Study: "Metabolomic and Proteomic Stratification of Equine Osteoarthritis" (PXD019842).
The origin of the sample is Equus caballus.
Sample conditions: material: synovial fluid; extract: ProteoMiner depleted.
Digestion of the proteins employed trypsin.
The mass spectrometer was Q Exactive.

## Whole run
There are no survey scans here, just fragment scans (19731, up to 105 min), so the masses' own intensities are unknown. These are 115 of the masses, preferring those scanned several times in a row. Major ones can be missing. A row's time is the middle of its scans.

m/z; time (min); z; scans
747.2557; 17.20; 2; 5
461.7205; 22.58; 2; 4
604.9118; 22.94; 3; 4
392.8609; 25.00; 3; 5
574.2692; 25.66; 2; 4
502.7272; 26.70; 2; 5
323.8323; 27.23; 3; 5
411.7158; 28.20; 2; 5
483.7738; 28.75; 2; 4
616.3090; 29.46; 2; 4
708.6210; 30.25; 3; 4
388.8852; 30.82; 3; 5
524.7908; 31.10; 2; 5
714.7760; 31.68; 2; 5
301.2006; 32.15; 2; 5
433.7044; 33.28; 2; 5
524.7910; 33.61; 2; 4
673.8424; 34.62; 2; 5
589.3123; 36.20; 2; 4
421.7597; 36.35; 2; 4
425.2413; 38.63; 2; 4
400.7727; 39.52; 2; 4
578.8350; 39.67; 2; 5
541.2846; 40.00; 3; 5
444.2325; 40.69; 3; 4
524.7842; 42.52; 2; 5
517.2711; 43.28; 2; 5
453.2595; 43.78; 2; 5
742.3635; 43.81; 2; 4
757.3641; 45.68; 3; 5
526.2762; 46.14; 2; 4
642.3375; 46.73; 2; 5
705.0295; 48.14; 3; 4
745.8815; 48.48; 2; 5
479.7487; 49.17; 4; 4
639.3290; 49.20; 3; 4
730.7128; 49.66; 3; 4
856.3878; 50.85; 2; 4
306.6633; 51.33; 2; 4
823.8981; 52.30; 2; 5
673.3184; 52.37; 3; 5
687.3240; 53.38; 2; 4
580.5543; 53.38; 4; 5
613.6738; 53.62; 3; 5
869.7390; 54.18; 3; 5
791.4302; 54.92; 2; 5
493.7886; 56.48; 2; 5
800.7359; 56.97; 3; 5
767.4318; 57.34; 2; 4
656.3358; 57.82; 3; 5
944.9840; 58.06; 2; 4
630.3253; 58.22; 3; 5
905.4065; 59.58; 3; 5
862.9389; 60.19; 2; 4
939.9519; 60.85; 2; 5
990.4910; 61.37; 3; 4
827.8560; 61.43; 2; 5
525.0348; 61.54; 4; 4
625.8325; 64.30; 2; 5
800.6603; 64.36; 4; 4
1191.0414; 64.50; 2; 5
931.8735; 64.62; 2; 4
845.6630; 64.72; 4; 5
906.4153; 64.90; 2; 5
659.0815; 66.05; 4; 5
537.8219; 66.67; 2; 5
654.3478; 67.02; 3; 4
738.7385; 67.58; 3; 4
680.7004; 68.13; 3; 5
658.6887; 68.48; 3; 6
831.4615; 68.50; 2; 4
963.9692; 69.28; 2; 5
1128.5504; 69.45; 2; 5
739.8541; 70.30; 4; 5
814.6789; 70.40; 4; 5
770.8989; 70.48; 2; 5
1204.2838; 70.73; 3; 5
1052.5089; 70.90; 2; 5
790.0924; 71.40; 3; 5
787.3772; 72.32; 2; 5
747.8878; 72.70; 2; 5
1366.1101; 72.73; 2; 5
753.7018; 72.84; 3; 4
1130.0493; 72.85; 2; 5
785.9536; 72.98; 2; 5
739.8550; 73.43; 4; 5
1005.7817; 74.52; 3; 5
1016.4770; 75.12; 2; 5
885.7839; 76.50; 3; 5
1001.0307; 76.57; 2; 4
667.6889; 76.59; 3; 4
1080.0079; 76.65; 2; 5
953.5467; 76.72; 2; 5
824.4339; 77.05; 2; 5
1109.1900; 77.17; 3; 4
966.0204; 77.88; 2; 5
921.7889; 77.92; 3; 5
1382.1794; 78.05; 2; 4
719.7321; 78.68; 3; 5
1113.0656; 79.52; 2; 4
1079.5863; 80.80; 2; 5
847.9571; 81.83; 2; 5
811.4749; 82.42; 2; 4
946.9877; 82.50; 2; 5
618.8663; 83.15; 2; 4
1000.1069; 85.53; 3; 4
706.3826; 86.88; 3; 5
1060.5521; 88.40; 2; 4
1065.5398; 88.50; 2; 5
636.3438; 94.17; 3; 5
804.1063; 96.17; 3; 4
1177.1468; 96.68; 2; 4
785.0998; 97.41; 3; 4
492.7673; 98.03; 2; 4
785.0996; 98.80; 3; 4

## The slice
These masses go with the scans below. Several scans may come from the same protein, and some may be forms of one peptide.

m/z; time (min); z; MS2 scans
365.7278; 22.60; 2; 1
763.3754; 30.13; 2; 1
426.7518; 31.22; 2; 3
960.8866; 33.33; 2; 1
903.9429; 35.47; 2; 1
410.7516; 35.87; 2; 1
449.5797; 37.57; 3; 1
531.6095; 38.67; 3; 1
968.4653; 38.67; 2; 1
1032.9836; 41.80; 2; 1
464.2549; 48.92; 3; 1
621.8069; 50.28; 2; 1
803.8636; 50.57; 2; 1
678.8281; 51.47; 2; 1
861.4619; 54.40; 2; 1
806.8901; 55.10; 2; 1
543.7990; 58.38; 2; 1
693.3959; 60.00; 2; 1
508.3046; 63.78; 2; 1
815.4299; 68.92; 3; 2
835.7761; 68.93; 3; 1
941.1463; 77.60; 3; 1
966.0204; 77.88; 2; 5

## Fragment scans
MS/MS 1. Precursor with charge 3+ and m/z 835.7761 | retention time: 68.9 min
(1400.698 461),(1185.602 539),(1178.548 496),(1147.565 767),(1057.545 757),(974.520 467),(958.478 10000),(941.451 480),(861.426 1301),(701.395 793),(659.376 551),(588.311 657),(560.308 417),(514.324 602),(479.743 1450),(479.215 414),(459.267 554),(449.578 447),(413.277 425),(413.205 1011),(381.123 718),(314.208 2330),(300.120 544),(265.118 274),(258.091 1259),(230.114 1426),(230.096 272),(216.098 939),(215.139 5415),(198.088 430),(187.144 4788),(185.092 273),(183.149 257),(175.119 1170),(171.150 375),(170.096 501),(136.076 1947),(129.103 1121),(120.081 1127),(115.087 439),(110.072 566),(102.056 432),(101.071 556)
Peak assignments:
y1 +R	175.119
y4 +NAV	459.267
y5 +E	588.311
y6 +L	701.395
y7 +C[Carbamidomethyl]	861.426
y8 +P	958.478
y8^2	479.743
y9 +V	1057.545
y11 +GA	1185.602
y13 +NT	1400.698
b2 +TL	215.139
b3 +V	314.208
b4 +V	413.277
b5 +T	514.324
y8-17	941.451
b6-18	659.376
b9-18	974.520
a2	187.144
int NT-18	198.088
int NT	216.098
int PC[Carbamidomethyl]-28	230.096
int TGA	230.114
int PC[Carbamidomethyl]	258.091
int TY	265.118
int TYVD	479.215
Imm-E	102.056
Imm-Y	136.076
Best match: TLVVTYVDTINTGAVPC[Carbamidomethyl]LENAVR
Certainty: secure, 99%
Competing matches: n/a

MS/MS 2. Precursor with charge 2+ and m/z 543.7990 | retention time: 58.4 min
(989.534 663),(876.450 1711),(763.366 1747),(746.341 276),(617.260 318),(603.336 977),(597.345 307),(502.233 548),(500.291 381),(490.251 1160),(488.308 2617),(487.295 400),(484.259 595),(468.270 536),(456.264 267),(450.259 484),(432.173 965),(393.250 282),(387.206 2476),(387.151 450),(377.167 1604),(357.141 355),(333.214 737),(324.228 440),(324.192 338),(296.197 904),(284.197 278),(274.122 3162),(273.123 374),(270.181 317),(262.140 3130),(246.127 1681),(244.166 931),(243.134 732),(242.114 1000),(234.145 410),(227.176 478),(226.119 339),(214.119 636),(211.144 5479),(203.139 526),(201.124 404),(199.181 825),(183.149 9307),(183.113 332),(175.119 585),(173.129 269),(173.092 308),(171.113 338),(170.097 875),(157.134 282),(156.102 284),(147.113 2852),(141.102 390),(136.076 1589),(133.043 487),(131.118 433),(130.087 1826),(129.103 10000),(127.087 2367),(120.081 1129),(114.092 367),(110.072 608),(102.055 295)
Peak assignments:
y1 +K	147.113
y2 +D	262.140
y3 +D	377.167
y4 +L	490.251
y5 +L	603.336
y6 +C[Carbamidomethyl]	763.366
y7 +I	876.450
y8 +L	989.534
b2 +PL	211.144
b3 +I	324.228
b4 +C[Carbamidomethyl]	484.259
b5 +L	597.345
y1-18	129.103
y1-17	130.087
y6-17	746.341
a2	183.149
a4	456.264
int LI-28	199.181
int LI	227.176
int IC[Carbamidomethyl]-28	246.127
int IC[Carbamidomethyl]	274.122
int LIC[Carbamidomethyl]	387.206
int LIC[Carbamidomethyl]L	500.291
int C[Carbamidomethyl]LLD	502.233
Imm-C(cam)	133.043
Best match: PLIC[Carbamidomethyl]LLDDK
Certainty: secure, 99%
Competing matches: n/a

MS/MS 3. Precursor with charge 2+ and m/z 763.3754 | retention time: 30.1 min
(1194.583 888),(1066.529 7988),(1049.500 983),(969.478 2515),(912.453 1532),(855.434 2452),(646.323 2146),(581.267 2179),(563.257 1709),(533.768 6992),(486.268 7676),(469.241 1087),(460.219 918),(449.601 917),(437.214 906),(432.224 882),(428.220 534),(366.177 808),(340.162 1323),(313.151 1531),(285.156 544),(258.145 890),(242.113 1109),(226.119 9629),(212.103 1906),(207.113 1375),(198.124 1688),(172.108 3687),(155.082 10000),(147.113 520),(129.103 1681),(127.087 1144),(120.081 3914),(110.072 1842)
Peak assignments:
y1 +K	147.113
y4 +PNQ	486.268
y8	855.434
y8^2	428.220
y9 +G	912.453
y10 +G	969.478
y11 +P	1066.529
y11^2	533.768
y13 +GA	1194.583
y14^2 +P	646.323
b5	460.219
y1-18	129.103
y2-17	258.145
y4-17	469.241
y11-17	1049.500
a2	207.113
a5	432.224
int PG-28	127.087
int PG	155.082
int QP-28	198.124
int PN	212.103
int QP	226.119
int SPG	242.113
int SQP	313.151
int QPN	340.162
int PGGPG	366.177
int PGAPGG	437.214
int PGSQPN	581.267
Imm-F	120.081
Best match: FSPGAPGGPGSQPNQK
Certainty: secure, 99%
Competing matches: n/a

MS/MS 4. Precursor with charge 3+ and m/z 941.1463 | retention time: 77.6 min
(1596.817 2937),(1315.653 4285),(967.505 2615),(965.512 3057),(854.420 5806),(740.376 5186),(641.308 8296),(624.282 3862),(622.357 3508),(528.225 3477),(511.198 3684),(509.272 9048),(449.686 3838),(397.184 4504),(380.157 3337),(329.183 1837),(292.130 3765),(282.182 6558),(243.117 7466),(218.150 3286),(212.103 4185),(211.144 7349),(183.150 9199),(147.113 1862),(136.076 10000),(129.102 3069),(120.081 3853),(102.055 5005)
Peak assignments:
y1 +K	147.113
y2 +A	218.150
y4 +YQ	509.272
y5 +L	622.357
y11	1315.653
y14 +PLA	1596.817
b2 +NP	212.103
b4 +NA	397.184
b5 +M	528.225
b6 +L	641.308
b7 +V	740.376
b8 +N	854.420
b9 +L	967.505
y1-18	129.102
y3-17	329.183
b4-17	380.157
b5-17	511.198
b6-17	624.282
int PL-28	183.150
int PL	211.144
int PLA	282.182
int YQ	292.130
Imm-E	102.055
Imm-Y	136.076
Best match: NPNAMLVNLEEPLASTYQDVLYQAK
Certainty: secure, 99%
Competing matches: n/a

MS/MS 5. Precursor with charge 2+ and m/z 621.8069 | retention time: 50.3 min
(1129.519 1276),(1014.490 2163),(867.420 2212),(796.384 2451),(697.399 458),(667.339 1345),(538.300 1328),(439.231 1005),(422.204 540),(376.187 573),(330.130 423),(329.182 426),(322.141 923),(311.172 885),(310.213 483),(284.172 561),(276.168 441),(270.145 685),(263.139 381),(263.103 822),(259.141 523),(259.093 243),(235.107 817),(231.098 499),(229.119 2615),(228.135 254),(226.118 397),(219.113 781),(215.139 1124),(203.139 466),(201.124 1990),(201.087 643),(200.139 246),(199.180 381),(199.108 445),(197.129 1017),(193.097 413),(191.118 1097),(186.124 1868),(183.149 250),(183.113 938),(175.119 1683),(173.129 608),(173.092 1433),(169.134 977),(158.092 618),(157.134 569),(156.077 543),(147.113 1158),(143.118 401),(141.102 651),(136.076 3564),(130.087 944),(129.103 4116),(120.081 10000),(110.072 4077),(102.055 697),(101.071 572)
Peak assignments:
y1 +R	175.119
y2 +T	276.168
y3 +Y	439.231
y4 +V	538.300
y5 +E	667.339
y6 +E	796.384
y7 +A	867.420
y8 +F	1014.490
y9 +D	1129.519
b2 +ID	229.119
b3 +F	376.187
y1-17	158.092
y2-17	259.141
y3-17	422.204
a2	201.124
int AE-28	173.092
int FA-28	191.118
int AE	201.087
int FA	219.113
int EE-28	231.098
int DF-28	235.107
int EE	259.093
int DF	263.103
int VY	263.139
int AEE	330.130
Imm-E	102.055
Imm-F	120.081
Imm-Y	136.076
Best match: IDFAEEVYTR
Certainty: secure, 99%
Competing matches: n/a

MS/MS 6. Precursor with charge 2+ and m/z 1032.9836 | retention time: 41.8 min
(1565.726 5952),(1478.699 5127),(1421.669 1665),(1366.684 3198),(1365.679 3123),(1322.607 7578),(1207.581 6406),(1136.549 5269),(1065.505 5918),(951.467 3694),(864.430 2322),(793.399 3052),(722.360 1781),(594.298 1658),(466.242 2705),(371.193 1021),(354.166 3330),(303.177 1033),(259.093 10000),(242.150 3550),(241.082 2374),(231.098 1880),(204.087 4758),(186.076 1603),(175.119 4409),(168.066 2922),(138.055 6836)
Peak assignments:
y1 +R	175.119
y2 +Q	303.177
y3 +Y	466.242
y4 +Q	594.298
y5 +Q	722.360
y6 +A	793.399
y7 +A	864.430
y8 +S	951.467
y9 +N	1065.505
y10 +A	1136.549
y11 +A	1207.581
y12 +D	1322.607
y13 +V	1421.669
y14 +G	1478.699
y15 +S	1565.726
b2 +EE	259.093
b2-18	241.082
b3-18	354.166
a2	231.098
int LQ	242.150
int ELQ	371.193
Best match: EELQSGVDAANSAAQQYQR
Certainty: secure, 99%
Competing matches: n/a

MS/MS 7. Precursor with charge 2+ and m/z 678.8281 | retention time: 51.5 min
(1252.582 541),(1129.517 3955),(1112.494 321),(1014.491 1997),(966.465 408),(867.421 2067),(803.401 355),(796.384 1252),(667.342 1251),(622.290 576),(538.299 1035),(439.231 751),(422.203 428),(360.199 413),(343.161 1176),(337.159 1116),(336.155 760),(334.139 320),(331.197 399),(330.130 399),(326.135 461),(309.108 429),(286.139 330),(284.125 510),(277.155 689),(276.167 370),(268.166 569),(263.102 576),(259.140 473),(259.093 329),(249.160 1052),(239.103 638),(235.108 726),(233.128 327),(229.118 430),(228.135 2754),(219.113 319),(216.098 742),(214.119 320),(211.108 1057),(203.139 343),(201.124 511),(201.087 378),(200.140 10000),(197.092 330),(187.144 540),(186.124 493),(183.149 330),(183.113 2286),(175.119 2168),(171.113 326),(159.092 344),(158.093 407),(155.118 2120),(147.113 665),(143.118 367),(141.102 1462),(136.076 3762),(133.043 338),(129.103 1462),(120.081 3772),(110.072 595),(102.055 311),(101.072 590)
Relative to scan 5, this peptide measures about 114.04 Da heavier. Recurring here: that scan's y2, y3, y4, y5, y6, y7, y8 and y9. Moved by the same mass: scan 5's b2 to 343.161 (b3 here).
Peak assignments:
y1 +R	175.119
y2 +T	276.167
y3 +Y	439.231
y4 +V	538.299
y5 +E	667.342
y6 +E	796.384
y7 +A	867.421
y8 +F	1014.491
y9 +D	1129.517
b2 +NI	228.135
b3 +D	343.161
y1-17	158.093
y2-17	259.140
y3-17	422.203
y9-17	1112.494
b2-17	211.108
b3-17	326.135
a2	200.140
int AE	201.087
int ID-28	201.124
int FA	219.113
int ID	229.118
int DF-28	235.108
int EE	259.093
int DF	263.102
int AEE	330.130
int DFA	334.139
Imm-E	102.055
Imm-F	120.081
Imm-Y	136.076
Best match: NIDFAEEVYTR
Certainty: secure, 99%
Competing matches: n/a

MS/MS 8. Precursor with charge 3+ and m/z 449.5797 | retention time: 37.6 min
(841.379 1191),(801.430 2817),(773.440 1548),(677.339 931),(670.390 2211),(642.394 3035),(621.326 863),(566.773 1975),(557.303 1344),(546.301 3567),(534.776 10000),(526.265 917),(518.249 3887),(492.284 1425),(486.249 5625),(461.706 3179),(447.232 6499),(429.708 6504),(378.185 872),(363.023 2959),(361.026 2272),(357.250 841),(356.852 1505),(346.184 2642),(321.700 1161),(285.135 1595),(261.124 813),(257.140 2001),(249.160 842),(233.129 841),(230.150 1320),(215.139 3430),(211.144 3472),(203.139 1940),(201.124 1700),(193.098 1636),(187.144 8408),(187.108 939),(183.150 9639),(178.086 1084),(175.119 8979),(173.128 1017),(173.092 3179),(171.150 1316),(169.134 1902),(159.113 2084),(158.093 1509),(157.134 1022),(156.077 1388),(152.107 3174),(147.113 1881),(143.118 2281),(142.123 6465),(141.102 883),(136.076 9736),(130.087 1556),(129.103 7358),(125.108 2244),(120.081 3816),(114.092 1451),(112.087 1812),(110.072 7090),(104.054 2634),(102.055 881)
Peak assignments:
y1 +R	175.119
y3 +GN	346.184
y4 +T	447.232
y5 +V	546.301
y6 +M	677.339
b2 +TL	215.139
b5 +REG	557.303
b6 +I	670.390
b7 +M	801.430
y1-17	158.093
a2	187.144
a6	642.394
a7	773.440
Imm-E	102.055
Imm-M	104.054
Imm-R-17	112.087
Best match: TLREGIMVTGNR
Certainty: secure, 99%
Competing matches: n/a

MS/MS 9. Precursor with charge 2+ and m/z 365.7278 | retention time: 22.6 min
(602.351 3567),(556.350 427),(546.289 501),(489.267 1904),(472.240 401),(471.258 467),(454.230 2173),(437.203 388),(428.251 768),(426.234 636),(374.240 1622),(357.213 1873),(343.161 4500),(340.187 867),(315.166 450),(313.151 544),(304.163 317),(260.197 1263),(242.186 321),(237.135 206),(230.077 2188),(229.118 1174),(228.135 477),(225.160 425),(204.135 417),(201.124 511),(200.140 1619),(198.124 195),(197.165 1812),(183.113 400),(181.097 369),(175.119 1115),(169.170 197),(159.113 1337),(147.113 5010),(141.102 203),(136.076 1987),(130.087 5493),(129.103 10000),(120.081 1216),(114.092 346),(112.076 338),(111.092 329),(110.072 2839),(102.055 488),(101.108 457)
Peak assignments:
y1 +K	147.113
y2 +G	204.135
y4 +IG	374.240
y5 +N[Deamidated]	489.267
y6 +L	602.351
b2 +KL	242.186
b3 +N[Deamidated]	357.213
y1-18	129.103
y1-17	130.087
y5-17	472.240
b2-17	225.160
b3-17	340.187
a1	101.108
int IGG	228.135
int N[Deamidated]IGG	343.161
Best match: KLN[Deamidated]IGGK
Certainty: secure, 99%
Competing matches: n/a

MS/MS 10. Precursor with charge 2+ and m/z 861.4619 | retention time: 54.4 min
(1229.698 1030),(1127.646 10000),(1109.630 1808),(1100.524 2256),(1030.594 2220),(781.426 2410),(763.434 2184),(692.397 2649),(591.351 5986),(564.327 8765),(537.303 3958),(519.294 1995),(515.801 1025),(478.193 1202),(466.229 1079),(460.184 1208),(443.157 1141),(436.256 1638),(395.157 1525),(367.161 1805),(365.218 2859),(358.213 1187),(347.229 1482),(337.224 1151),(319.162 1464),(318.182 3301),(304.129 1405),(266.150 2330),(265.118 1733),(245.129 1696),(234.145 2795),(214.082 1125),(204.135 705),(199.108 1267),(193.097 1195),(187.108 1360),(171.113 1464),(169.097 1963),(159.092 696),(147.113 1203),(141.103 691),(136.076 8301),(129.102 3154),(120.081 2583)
Peak assignments:
y1 +K	147.113
y2 +S	234.145
y3 +I	347.229
y5 +PF	591.351
y6 +T	692.397
y7 +A	763.434
y10 +PAV	1030.594
y10^2	515.801
y11 +P	1127.646
y11^2	564.327
b2 +VS	187.108
y1-18	129.102
y11-18	1109.630
b2-18	169.097
int AV	171.113
int TP	199.108
int PF	245.129
int YT	265.118
int PPA	266.150
int PFI	358.213
int PPAV	365.218
int SSGY	395.157
int PPAVA	436.256
int PPAVAT	537.303
Imm-F	120.081
Imm-Y	136.076
Best match: VSSGYTPPAVATPFISK
Certainty: secure, 99%
Competing matches: n/a

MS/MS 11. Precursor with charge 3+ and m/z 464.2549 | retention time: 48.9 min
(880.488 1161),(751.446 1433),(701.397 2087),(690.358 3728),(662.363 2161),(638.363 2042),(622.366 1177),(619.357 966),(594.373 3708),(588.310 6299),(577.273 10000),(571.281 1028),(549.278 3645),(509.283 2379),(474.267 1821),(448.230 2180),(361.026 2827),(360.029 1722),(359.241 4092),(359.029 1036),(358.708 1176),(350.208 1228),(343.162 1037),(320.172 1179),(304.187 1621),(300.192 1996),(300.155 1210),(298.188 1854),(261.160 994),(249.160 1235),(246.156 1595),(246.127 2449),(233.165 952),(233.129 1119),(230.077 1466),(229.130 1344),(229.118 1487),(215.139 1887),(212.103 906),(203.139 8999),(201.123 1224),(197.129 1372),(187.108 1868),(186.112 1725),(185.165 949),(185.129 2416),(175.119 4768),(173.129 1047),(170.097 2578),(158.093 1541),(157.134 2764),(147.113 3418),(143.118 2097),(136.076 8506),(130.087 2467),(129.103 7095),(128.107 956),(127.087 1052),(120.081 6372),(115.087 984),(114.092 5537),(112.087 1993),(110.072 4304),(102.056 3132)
Peak assignments:
y1 +R	175.119
y2 +A	246.156
y3 +I	359.241
y4 +D	474.267
y5 +N	588.310
y6 +I	701.397
b2 +RY	320.172
b3 +Q	448.230
b4 +E	577.273
b5 +L	690.358
y1-17	158.093
y2-17	229.130
y5-17	571.281
a4	549.278
a5	662.363
int DIA	300.155
int IND	343.162
Imm-E	102.056
Imm-R-17	112.087
Imm-Y	136.076
Best match: RYQELINDIAR
Certainty: secure, 99%
Competing matches: n/a

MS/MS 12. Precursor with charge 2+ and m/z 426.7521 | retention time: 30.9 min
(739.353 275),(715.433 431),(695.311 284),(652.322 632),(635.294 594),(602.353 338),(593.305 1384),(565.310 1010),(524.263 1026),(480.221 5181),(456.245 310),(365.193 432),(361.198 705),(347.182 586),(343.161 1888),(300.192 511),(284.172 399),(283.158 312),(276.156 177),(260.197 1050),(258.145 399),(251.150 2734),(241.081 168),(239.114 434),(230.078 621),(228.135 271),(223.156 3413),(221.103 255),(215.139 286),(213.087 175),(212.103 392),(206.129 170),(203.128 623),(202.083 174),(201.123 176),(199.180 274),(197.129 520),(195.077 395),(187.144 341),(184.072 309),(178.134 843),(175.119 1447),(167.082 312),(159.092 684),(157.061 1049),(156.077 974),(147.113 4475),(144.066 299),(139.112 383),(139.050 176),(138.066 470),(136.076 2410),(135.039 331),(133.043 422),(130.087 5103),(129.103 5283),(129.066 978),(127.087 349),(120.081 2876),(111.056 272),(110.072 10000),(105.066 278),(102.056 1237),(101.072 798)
Peak assignments:
y1 +K	147.113
y2 +I	260.197
y5 +NDI	602.353
y6 +I	715.433
b2 +HI	251.150
b3 +N	365.193
b4 +D	480.221
b5 +I	593.305
y1-18	129.103
y1-17	130.087
b3-18	347.182
a2	223.156
a5	565.310
int ND-28	202.083
int IN	228.135
int ND	230.078
int IND	343.161
int INDI	456.245
Imm-H	110.072
Best match: HINDIIK
Certainty: secure, 98%
Competing matches: n/a

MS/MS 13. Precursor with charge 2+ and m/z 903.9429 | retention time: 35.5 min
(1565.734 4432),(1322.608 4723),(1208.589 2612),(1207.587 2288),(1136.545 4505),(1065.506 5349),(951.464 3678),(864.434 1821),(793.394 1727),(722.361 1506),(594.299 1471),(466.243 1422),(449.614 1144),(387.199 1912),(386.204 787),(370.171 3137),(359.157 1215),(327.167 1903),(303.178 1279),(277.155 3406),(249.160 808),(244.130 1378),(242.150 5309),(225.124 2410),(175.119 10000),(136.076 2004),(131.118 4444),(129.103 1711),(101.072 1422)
Against scan 6, the neutral mass is about 258.08 Da lighter. Recurring here: that scan's y6, y7, y8, y9, y10, y11, y12 and y15.
Peak assignments:
y1 +R	175.119
y2 +Q	303.178
y3 +Y	466.243
y4 +Q	594.299
y5 +Q	722.361
y6 +A	793.394
y7 +A	864.434
y8 +S	951.464
y9 +N	1065.506
y10 +A	1136.545
y11 +A	1207.587
y12 +D	1322.608
y15 +SGV	1565.734
b2 +LQ	242.150
b4 +SG	386.204
b2-17	225.124
int SGV	244.130
int SGVD	359.157
Imm-Q	101.072
Imm-Y	136.076
y11+i	1208.589
Best match: LQSGVDAANSAAQQYQR
Certainty: secure, 99%
Competing matches: n/a

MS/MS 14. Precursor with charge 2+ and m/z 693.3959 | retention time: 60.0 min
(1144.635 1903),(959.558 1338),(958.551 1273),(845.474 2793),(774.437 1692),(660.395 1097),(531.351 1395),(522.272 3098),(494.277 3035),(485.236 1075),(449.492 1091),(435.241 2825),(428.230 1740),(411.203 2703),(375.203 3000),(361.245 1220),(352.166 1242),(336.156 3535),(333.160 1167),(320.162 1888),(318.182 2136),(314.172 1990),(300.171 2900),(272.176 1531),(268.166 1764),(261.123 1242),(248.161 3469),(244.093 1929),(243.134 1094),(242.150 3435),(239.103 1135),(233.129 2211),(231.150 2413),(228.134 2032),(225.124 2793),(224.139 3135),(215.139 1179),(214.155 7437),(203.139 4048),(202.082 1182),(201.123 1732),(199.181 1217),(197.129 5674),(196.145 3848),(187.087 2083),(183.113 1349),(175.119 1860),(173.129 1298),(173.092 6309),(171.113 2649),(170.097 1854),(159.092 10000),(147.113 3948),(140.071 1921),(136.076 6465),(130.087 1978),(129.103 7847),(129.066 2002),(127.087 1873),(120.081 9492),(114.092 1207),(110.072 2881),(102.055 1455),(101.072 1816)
Peak assignments:
y1 +K	147.113
y2 +T	248.161
y3 +I	361.245
y5 +GL	531.351
y6 +E	660.395
y7 +N	774.437
y8 +A	845.474
y9 +L	958.551
y10 +W	1144.635
b2 +QL	242.150
b3 +W	428.230
y1-18	129.103
y1-17	130.087
b2-18	224.139
b2-17	225.124
b3-17	411.203
a1	101.072
a2	214.155
Imm-E	102.055
Imm-W	159.092
y9+i	959.558
Best match: QLWLANEGLITK
Certainty: secure, 99%
Competing matches: n/a

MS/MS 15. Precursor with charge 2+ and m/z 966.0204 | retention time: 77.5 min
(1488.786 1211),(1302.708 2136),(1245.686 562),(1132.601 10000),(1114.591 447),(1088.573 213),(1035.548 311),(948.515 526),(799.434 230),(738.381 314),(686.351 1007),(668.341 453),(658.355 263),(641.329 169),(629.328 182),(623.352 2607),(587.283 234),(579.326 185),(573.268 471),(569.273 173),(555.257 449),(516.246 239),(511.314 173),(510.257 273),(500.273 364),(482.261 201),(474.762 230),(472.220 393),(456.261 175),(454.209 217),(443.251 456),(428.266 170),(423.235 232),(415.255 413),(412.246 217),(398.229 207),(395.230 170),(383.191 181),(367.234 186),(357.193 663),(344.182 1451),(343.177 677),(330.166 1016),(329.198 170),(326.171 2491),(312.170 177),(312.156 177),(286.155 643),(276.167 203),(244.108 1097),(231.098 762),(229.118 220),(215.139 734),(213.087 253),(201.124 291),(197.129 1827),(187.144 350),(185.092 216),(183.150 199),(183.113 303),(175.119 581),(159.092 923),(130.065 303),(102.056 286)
Peak assignments:
y1 +R	175.119
y2 +T	276.167
y3 +F	423.235
y5 +TV	623.352
y6 +D	738.381
y8 +PI	948.515
y8^2	474.762
y9 +S	1035.548
y10 +P	1132.601
y11 +I	1245.686
y12 +G	1302.708
y13 +W	1488.786
b2 +IT	215.139
b3 +E	344.182
b4 +V	443.251
b5 +W	629.328
b6 +G	686.351
b7 +I	799.434
y10-18	1114.591
b2-18	197.129
b3-18	326.171
b6-18	668.341
a2	187.144
a4	415.255
a6	658.355
int TV-18	183.113
int PS	185.092
int TV	201.124
int TE-18	213.087
int EV	229.118
int TE	231.098
int WG	244.108
int VW	286.155
int TEV-18	312.156
int TEV	330.166
int VWG	343.177
int WGI	357.193
int IPSP	395.230
int VWGI	456.261
int EVWG	472.220
int PSPID	510.257
int TEVW	516.246
Imm-E	102.056
Imm-W	159.092
Best match: ITEVWGIPSPIDTVFTR
Certainty: secure, 99%
Competing matches: n/a

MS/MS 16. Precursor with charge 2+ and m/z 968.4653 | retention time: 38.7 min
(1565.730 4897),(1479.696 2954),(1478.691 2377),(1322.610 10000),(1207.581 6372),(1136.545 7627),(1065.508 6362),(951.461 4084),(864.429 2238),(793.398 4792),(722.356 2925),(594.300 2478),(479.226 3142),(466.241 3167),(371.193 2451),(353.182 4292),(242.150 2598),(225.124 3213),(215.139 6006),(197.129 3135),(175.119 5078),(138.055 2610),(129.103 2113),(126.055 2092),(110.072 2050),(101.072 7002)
Compared with scan 6, the neutral mass is about 129.04 Da lighter. Recurring here: that scan's y7, y8, y9, y10, y11, y12, y14 and y15.
Peak assignments:
y1 +R	175.119
y3 +YQ	466.241
y4 +Q	594.300
y5 +Q	722.356
y6 +A	793.398
y7 +A	864.429
y8 +S	951.461
y9 +N	1065.508
y10 +A	1136.545
y11 +A	1207.581
y12 +D	1322.610
y14 +GV	1478.691
y15 +S	1565.730
b3 +ELQ	371.193
b2-18	225.124
b3-18	353.182
a2	215.139
int LQ	242.150
Imm-Q	101.072
y14+i	1479.696
Best match: ELQSGVDAANSAAQQYQR
Certainty: secure, 99%
Competing matches: n/a

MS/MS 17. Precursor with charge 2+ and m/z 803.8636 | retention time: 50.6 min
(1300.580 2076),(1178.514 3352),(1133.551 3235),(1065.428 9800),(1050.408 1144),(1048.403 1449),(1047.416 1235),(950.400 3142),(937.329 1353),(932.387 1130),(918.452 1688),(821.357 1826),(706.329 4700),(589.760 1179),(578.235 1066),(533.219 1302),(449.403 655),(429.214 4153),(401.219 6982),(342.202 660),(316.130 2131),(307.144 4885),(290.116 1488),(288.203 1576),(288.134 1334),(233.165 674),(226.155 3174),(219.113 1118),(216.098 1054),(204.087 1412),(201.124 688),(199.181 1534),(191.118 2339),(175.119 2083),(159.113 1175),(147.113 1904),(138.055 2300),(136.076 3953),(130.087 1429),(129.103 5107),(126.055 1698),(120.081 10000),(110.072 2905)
Peak assignments:
y1 +K	147.113
y2 +C[Carbamidomethyl]	307.144
y5 +QRD	706.329
y6 +D	821.357
y7 +E	950.400
y8 +D	1065.428
y8^2	533.219
y9 +I	1178.514
y9^2	589.760
b3 +[Gln->pyro-Glu]-QGF	316.130
b4 +L	429.214
b11	1300.580
y1-18	129.103
y1-17	130.087
y2-17	290.116
y7-18	932.387
y8-18	1047.416
y8-17	1048.403
a3	288.134
a4	401.219
int LID	342.202
Imm-F	120.081
Best match: [Gln->pyro-Glu]-QGFLIDEDQRDC[Carbamidomethyl]K
Certainty: secure, 99%
Competing matches: n/a

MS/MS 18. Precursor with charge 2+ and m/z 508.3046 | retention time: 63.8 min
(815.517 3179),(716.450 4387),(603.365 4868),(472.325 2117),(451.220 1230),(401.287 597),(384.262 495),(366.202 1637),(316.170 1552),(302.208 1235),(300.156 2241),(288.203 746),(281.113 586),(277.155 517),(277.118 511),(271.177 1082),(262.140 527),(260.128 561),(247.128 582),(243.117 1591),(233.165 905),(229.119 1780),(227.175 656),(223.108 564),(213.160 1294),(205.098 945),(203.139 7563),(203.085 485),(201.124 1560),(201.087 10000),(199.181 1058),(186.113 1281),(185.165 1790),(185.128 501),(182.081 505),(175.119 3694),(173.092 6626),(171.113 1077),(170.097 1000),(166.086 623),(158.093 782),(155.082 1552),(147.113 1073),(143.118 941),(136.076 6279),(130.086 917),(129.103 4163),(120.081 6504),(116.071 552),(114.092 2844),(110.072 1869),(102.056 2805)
Peak assignments:
y1 +R	175.119
y2 +L	288.203
y3 +L	401.287
y4 +A	472.325
y5 +M	603.365
y6 +L	716.450
y7 +V	815.517
b2 +AE	201.087
b3 +V	300.156
y1-17	158.093
y2-17	271.177
y3-17	384.262
a2	173.092
int LMA	316.170
Imm-E	102.056
Best match: AEVLMALLR
Certainty: secure, 99%
Competing matches: n/a

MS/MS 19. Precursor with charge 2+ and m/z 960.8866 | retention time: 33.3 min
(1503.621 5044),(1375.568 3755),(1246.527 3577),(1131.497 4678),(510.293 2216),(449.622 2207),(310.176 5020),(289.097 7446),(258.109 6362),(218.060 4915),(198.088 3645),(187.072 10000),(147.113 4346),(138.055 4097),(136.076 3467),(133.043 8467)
Peak assignments:
y1 +K	147.113
y2 +Y	310.176
y4 +SL	510.293
y10	1131.497
y11 +D	1246.527
y12 +E	1375.568
y14 +GA	1503.621
b2 +GE	187.072
b3 +A	258.109
int C[Carbamidomethyl]G	218.060
int AC[Carbamidomethyl]G	289.097
Imm-C(cam)	133.043
Imm-Y	136.076
Best match: GEAC[Carbamidomethyl]GAEDSDTC[Carbamidomethyl]GTSLYK
Certainty: secure, 99%
Competing matches: n/a

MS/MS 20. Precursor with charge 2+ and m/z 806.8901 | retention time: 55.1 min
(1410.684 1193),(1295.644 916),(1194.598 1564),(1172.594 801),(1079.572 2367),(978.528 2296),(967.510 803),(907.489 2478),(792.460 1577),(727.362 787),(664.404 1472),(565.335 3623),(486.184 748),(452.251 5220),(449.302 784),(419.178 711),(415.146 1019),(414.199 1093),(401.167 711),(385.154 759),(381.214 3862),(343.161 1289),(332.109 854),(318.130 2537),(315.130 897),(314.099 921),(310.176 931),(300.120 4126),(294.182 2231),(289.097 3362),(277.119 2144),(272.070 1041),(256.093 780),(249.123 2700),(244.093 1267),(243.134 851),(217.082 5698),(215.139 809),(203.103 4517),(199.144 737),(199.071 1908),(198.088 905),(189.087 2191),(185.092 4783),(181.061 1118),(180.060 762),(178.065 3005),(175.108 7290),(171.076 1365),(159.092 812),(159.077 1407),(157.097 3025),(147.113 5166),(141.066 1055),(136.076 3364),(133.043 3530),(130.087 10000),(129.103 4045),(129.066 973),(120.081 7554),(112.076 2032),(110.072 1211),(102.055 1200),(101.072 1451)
Peak assignments:
y1 +K	147.113
y2 +F	294.182
y3 +S	381.214
y4 +A	452.251
y5 +I	565.335
y6 +V	664.404
y7 +Q	792.460
y8 +D	907.489
y9 +A	978.528
y10 +T	1079.572
y11 +D	1194.598
y12 +T	1295.644
y13 +D	1410.684
b2 +TT	203.103
b3 +D	318.130
b4 +T	419.178
y1-18	129.103
y1-17	130.087
b2-18	185.092
b3-18	300.120
b4-18	401.167
a2	175.108
int AS-18	141.066
int AS	159.077
int TD-28	189.087
int TD-18	199.071
int TD	217.082
int DQ	244.093
int DTD-18	314.099
int ADQ	315.130
int DTD	332.109
int DQV	343.161
int ADQV	414.199
Imm-Q	101.072
Imm-F	120.081
Best match: TTDTDTADQVIASFK
Certainty: secure, 99%
Competing matches: n/a

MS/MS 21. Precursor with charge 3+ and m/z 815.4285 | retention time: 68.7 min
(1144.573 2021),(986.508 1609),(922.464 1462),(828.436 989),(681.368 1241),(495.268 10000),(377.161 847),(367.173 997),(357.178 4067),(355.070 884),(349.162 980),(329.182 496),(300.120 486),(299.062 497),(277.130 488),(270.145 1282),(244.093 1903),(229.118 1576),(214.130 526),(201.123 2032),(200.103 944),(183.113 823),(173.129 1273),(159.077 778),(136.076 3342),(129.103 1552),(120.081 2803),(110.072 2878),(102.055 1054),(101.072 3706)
Peak assignments:
y5	495.268
y7 +SV	681.368
y8 +F	828.436
y10 +GT	986.508
y12 +SA	1144.573
b2 +LD	229.118
b3 +Q	357.178
y1-18	129.103
a2	201.123
a3	329.182
int SA	159.077
int DQ	244.093
int PGGH	349.162
Imm-Q	101.072
Imm-E	102.055
Imm-H	110.072
Imm-F	120.081
Best match: LDQLSTVLTESISAGTFSVPGGHK
Certainty: probable, 90%
Competing matches: n/a

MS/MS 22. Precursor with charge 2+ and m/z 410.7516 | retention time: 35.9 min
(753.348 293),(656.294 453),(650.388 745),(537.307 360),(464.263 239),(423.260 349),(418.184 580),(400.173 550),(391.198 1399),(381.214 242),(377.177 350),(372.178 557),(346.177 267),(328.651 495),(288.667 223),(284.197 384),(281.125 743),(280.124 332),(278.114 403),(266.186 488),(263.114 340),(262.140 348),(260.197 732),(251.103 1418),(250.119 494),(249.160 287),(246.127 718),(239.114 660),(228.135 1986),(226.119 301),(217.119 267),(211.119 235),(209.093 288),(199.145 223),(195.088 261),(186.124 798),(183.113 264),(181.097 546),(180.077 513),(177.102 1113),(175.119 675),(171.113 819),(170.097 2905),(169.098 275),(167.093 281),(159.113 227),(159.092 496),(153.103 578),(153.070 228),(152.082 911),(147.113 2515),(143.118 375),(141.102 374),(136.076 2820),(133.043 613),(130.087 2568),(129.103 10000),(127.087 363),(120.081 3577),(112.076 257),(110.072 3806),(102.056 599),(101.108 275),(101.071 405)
Peak assignments:
y1 +K	147.113
y2 +L	260.197
y3 +Y	423.260
y4 +N	537.307
y5 +I	650.388
b2 +GI	171.113
b3 +I	284.197
y1-18	129.103
y1-17	130.087
b2-18	153.103
b3-18	266.186
b4-17	381.214
a2	143.118
int INY	391.198
Imm-K	101.108
Imm-Y	136.076
Best match: GIINYLK
Certainty: secure, 98%
Competing matches: n/a

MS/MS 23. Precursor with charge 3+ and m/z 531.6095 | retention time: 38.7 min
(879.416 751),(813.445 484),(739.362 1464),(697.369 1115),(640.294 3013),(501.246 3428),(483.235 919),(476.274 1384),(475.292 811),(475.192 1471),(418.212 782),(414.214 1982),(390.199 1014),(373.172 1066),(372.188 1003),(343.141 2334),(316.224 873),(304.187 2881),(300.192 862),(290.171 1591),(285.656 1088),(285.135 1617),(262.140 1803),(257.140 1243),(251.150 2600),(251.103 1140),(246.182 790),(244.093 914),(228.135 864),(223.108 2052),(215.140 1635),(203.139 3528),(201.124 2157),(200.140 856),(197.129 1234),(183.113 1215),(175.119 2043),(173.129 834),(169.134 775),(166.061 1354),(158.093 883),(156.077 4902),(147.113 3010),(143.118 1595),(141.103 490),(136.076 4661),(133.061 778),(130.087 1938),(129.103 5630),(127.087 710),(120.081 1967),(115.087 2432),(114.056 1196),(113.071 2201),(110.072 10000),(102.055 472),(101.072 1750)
Peak assignments:
y1 +K	147.113
y2 +D	262.140
y3 +Q	390.199
y5 +SY	640.294
y6 +V	739.362
b2 +IH	251.150
b3 +Y	414.214
b4 +S	501.246
b6 +PV	697.369
y1-18	129.103
y1-17	130.087
y3-18	372.188
y3-17	373.172
b4-18	483.235
Imm-Q	101.072
Imm-H	110.072
Imm-Y	136.076
Best match: IHYSPVRVSYQDK as its M+1 isotope
Certainty: probable, 85%
Competing matches: other (outside chance, 15%)

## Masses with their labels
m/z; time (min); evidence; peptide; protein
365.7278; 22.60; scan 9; KLN[Deamidated]IGGK; RAB21
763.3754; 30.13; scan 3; FSPGAPGGPGSQPNQK; ZYX
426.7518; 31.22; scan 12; HINDIIK; IQGAP1
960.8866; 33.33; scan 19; GEAC[Carbamidomethyl]GAEDSDTC[Carbamidomethyl]GTSLYK; FBLN2
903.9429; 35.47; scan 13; LQSGVDAANSAAQQYQR; IQGAP1
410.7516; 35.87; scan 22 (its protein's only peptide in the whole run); GIINYLK; ERAP2 (rests on one peptide)
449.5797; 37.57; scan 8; TLREGIMVTGNR; GBP6
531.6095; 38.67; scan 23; IHYSPVRVSYQDK as its M+1 isotope; SMB domain-containing protein (F6VTD3)
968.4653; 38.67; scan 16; ELQSGVDAANSAAQQYQR; IQGAP1
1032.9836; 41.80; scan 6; EELQSGVDAANSAAQQYQR; IQGAP1
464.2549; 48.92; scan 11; RYQELINDIAR; IQGAP1
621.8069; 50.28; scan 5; IDFAEEVYTR; GDA
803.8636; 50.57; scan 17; [Gln->pyro-Glu]-QGFLIDEDQRDC[Carbamidomethyl]K; GVIN1
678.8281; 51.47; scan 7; NIDFAEEVYTR; GDA
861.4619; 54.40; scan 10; VSSGYTPPAVATPFISK; ZYX
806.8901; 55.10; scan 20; TTDTDTADQVIASFK; ACTN4
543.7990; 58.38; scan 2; PLIC[Carbamidomethyl]LLDDK; GVIN1
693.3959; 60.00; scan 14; QLWLANEGLITK; IQGAP1
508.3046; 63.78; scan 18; AEVLMALLR; GVIN1
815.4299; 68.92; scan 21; LDQLSTVLTESISAGTFSVPGGHK; GBP6
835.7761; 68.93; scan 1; TLVVTYVDTINTGAVPC[Carbamidomethyl]LENAVR; GBP6
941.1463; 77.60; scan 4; NPNAMLVNLEEPLASTYQDVLYQAK; IQGAP1
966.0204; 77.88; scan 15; ITEVWGIPSPIDTVFTR; SMB domain-containing protein (F6VTD3)

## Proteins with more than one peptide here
- Scans 1, 8 and 21: 3 peptides of Guanylate binding protein family member 6 (GBP6, A0A3Q2LTG3). These scans cover residues 280-291, 294-316 and 410-433 of its 629 residues.
- Scans 2, 17 and 18: 3 peptides of Interferon-induced very large GTPase 1-like protein (GVIN1, L7MRH6). These scans cover residues 143-151, 206-218 and 224-232 of its 290 residues.
- Scans 3 and 10: 2 peptides of Zyxin (ZYX, F7DZB2). These scans cover residues 266-282 and 376-391 of its 669 residues.
- Scans 4, 6, 11, 12, 13, 14 and 16: 7 peptides of Ras GTPase-activating-like protein IQGAP1 (IQGAP1, A0A9L0TPB9). These scans cover residues 242-266, 369-387, 740-751, 807-813 and 1449-1459 of its 1629 residues.
- Scans 5 and 7: 2 peptides of Guanine deaminase (GDA, A0A9L0RZV4). These scans cover residues 116-126 of its 465 residues.
- Scans 15 and 23: 2 peptides of SMB domain-containing protein (F6VTD3). These scans cover residues 151-167 and 284-296 of its 374 residues.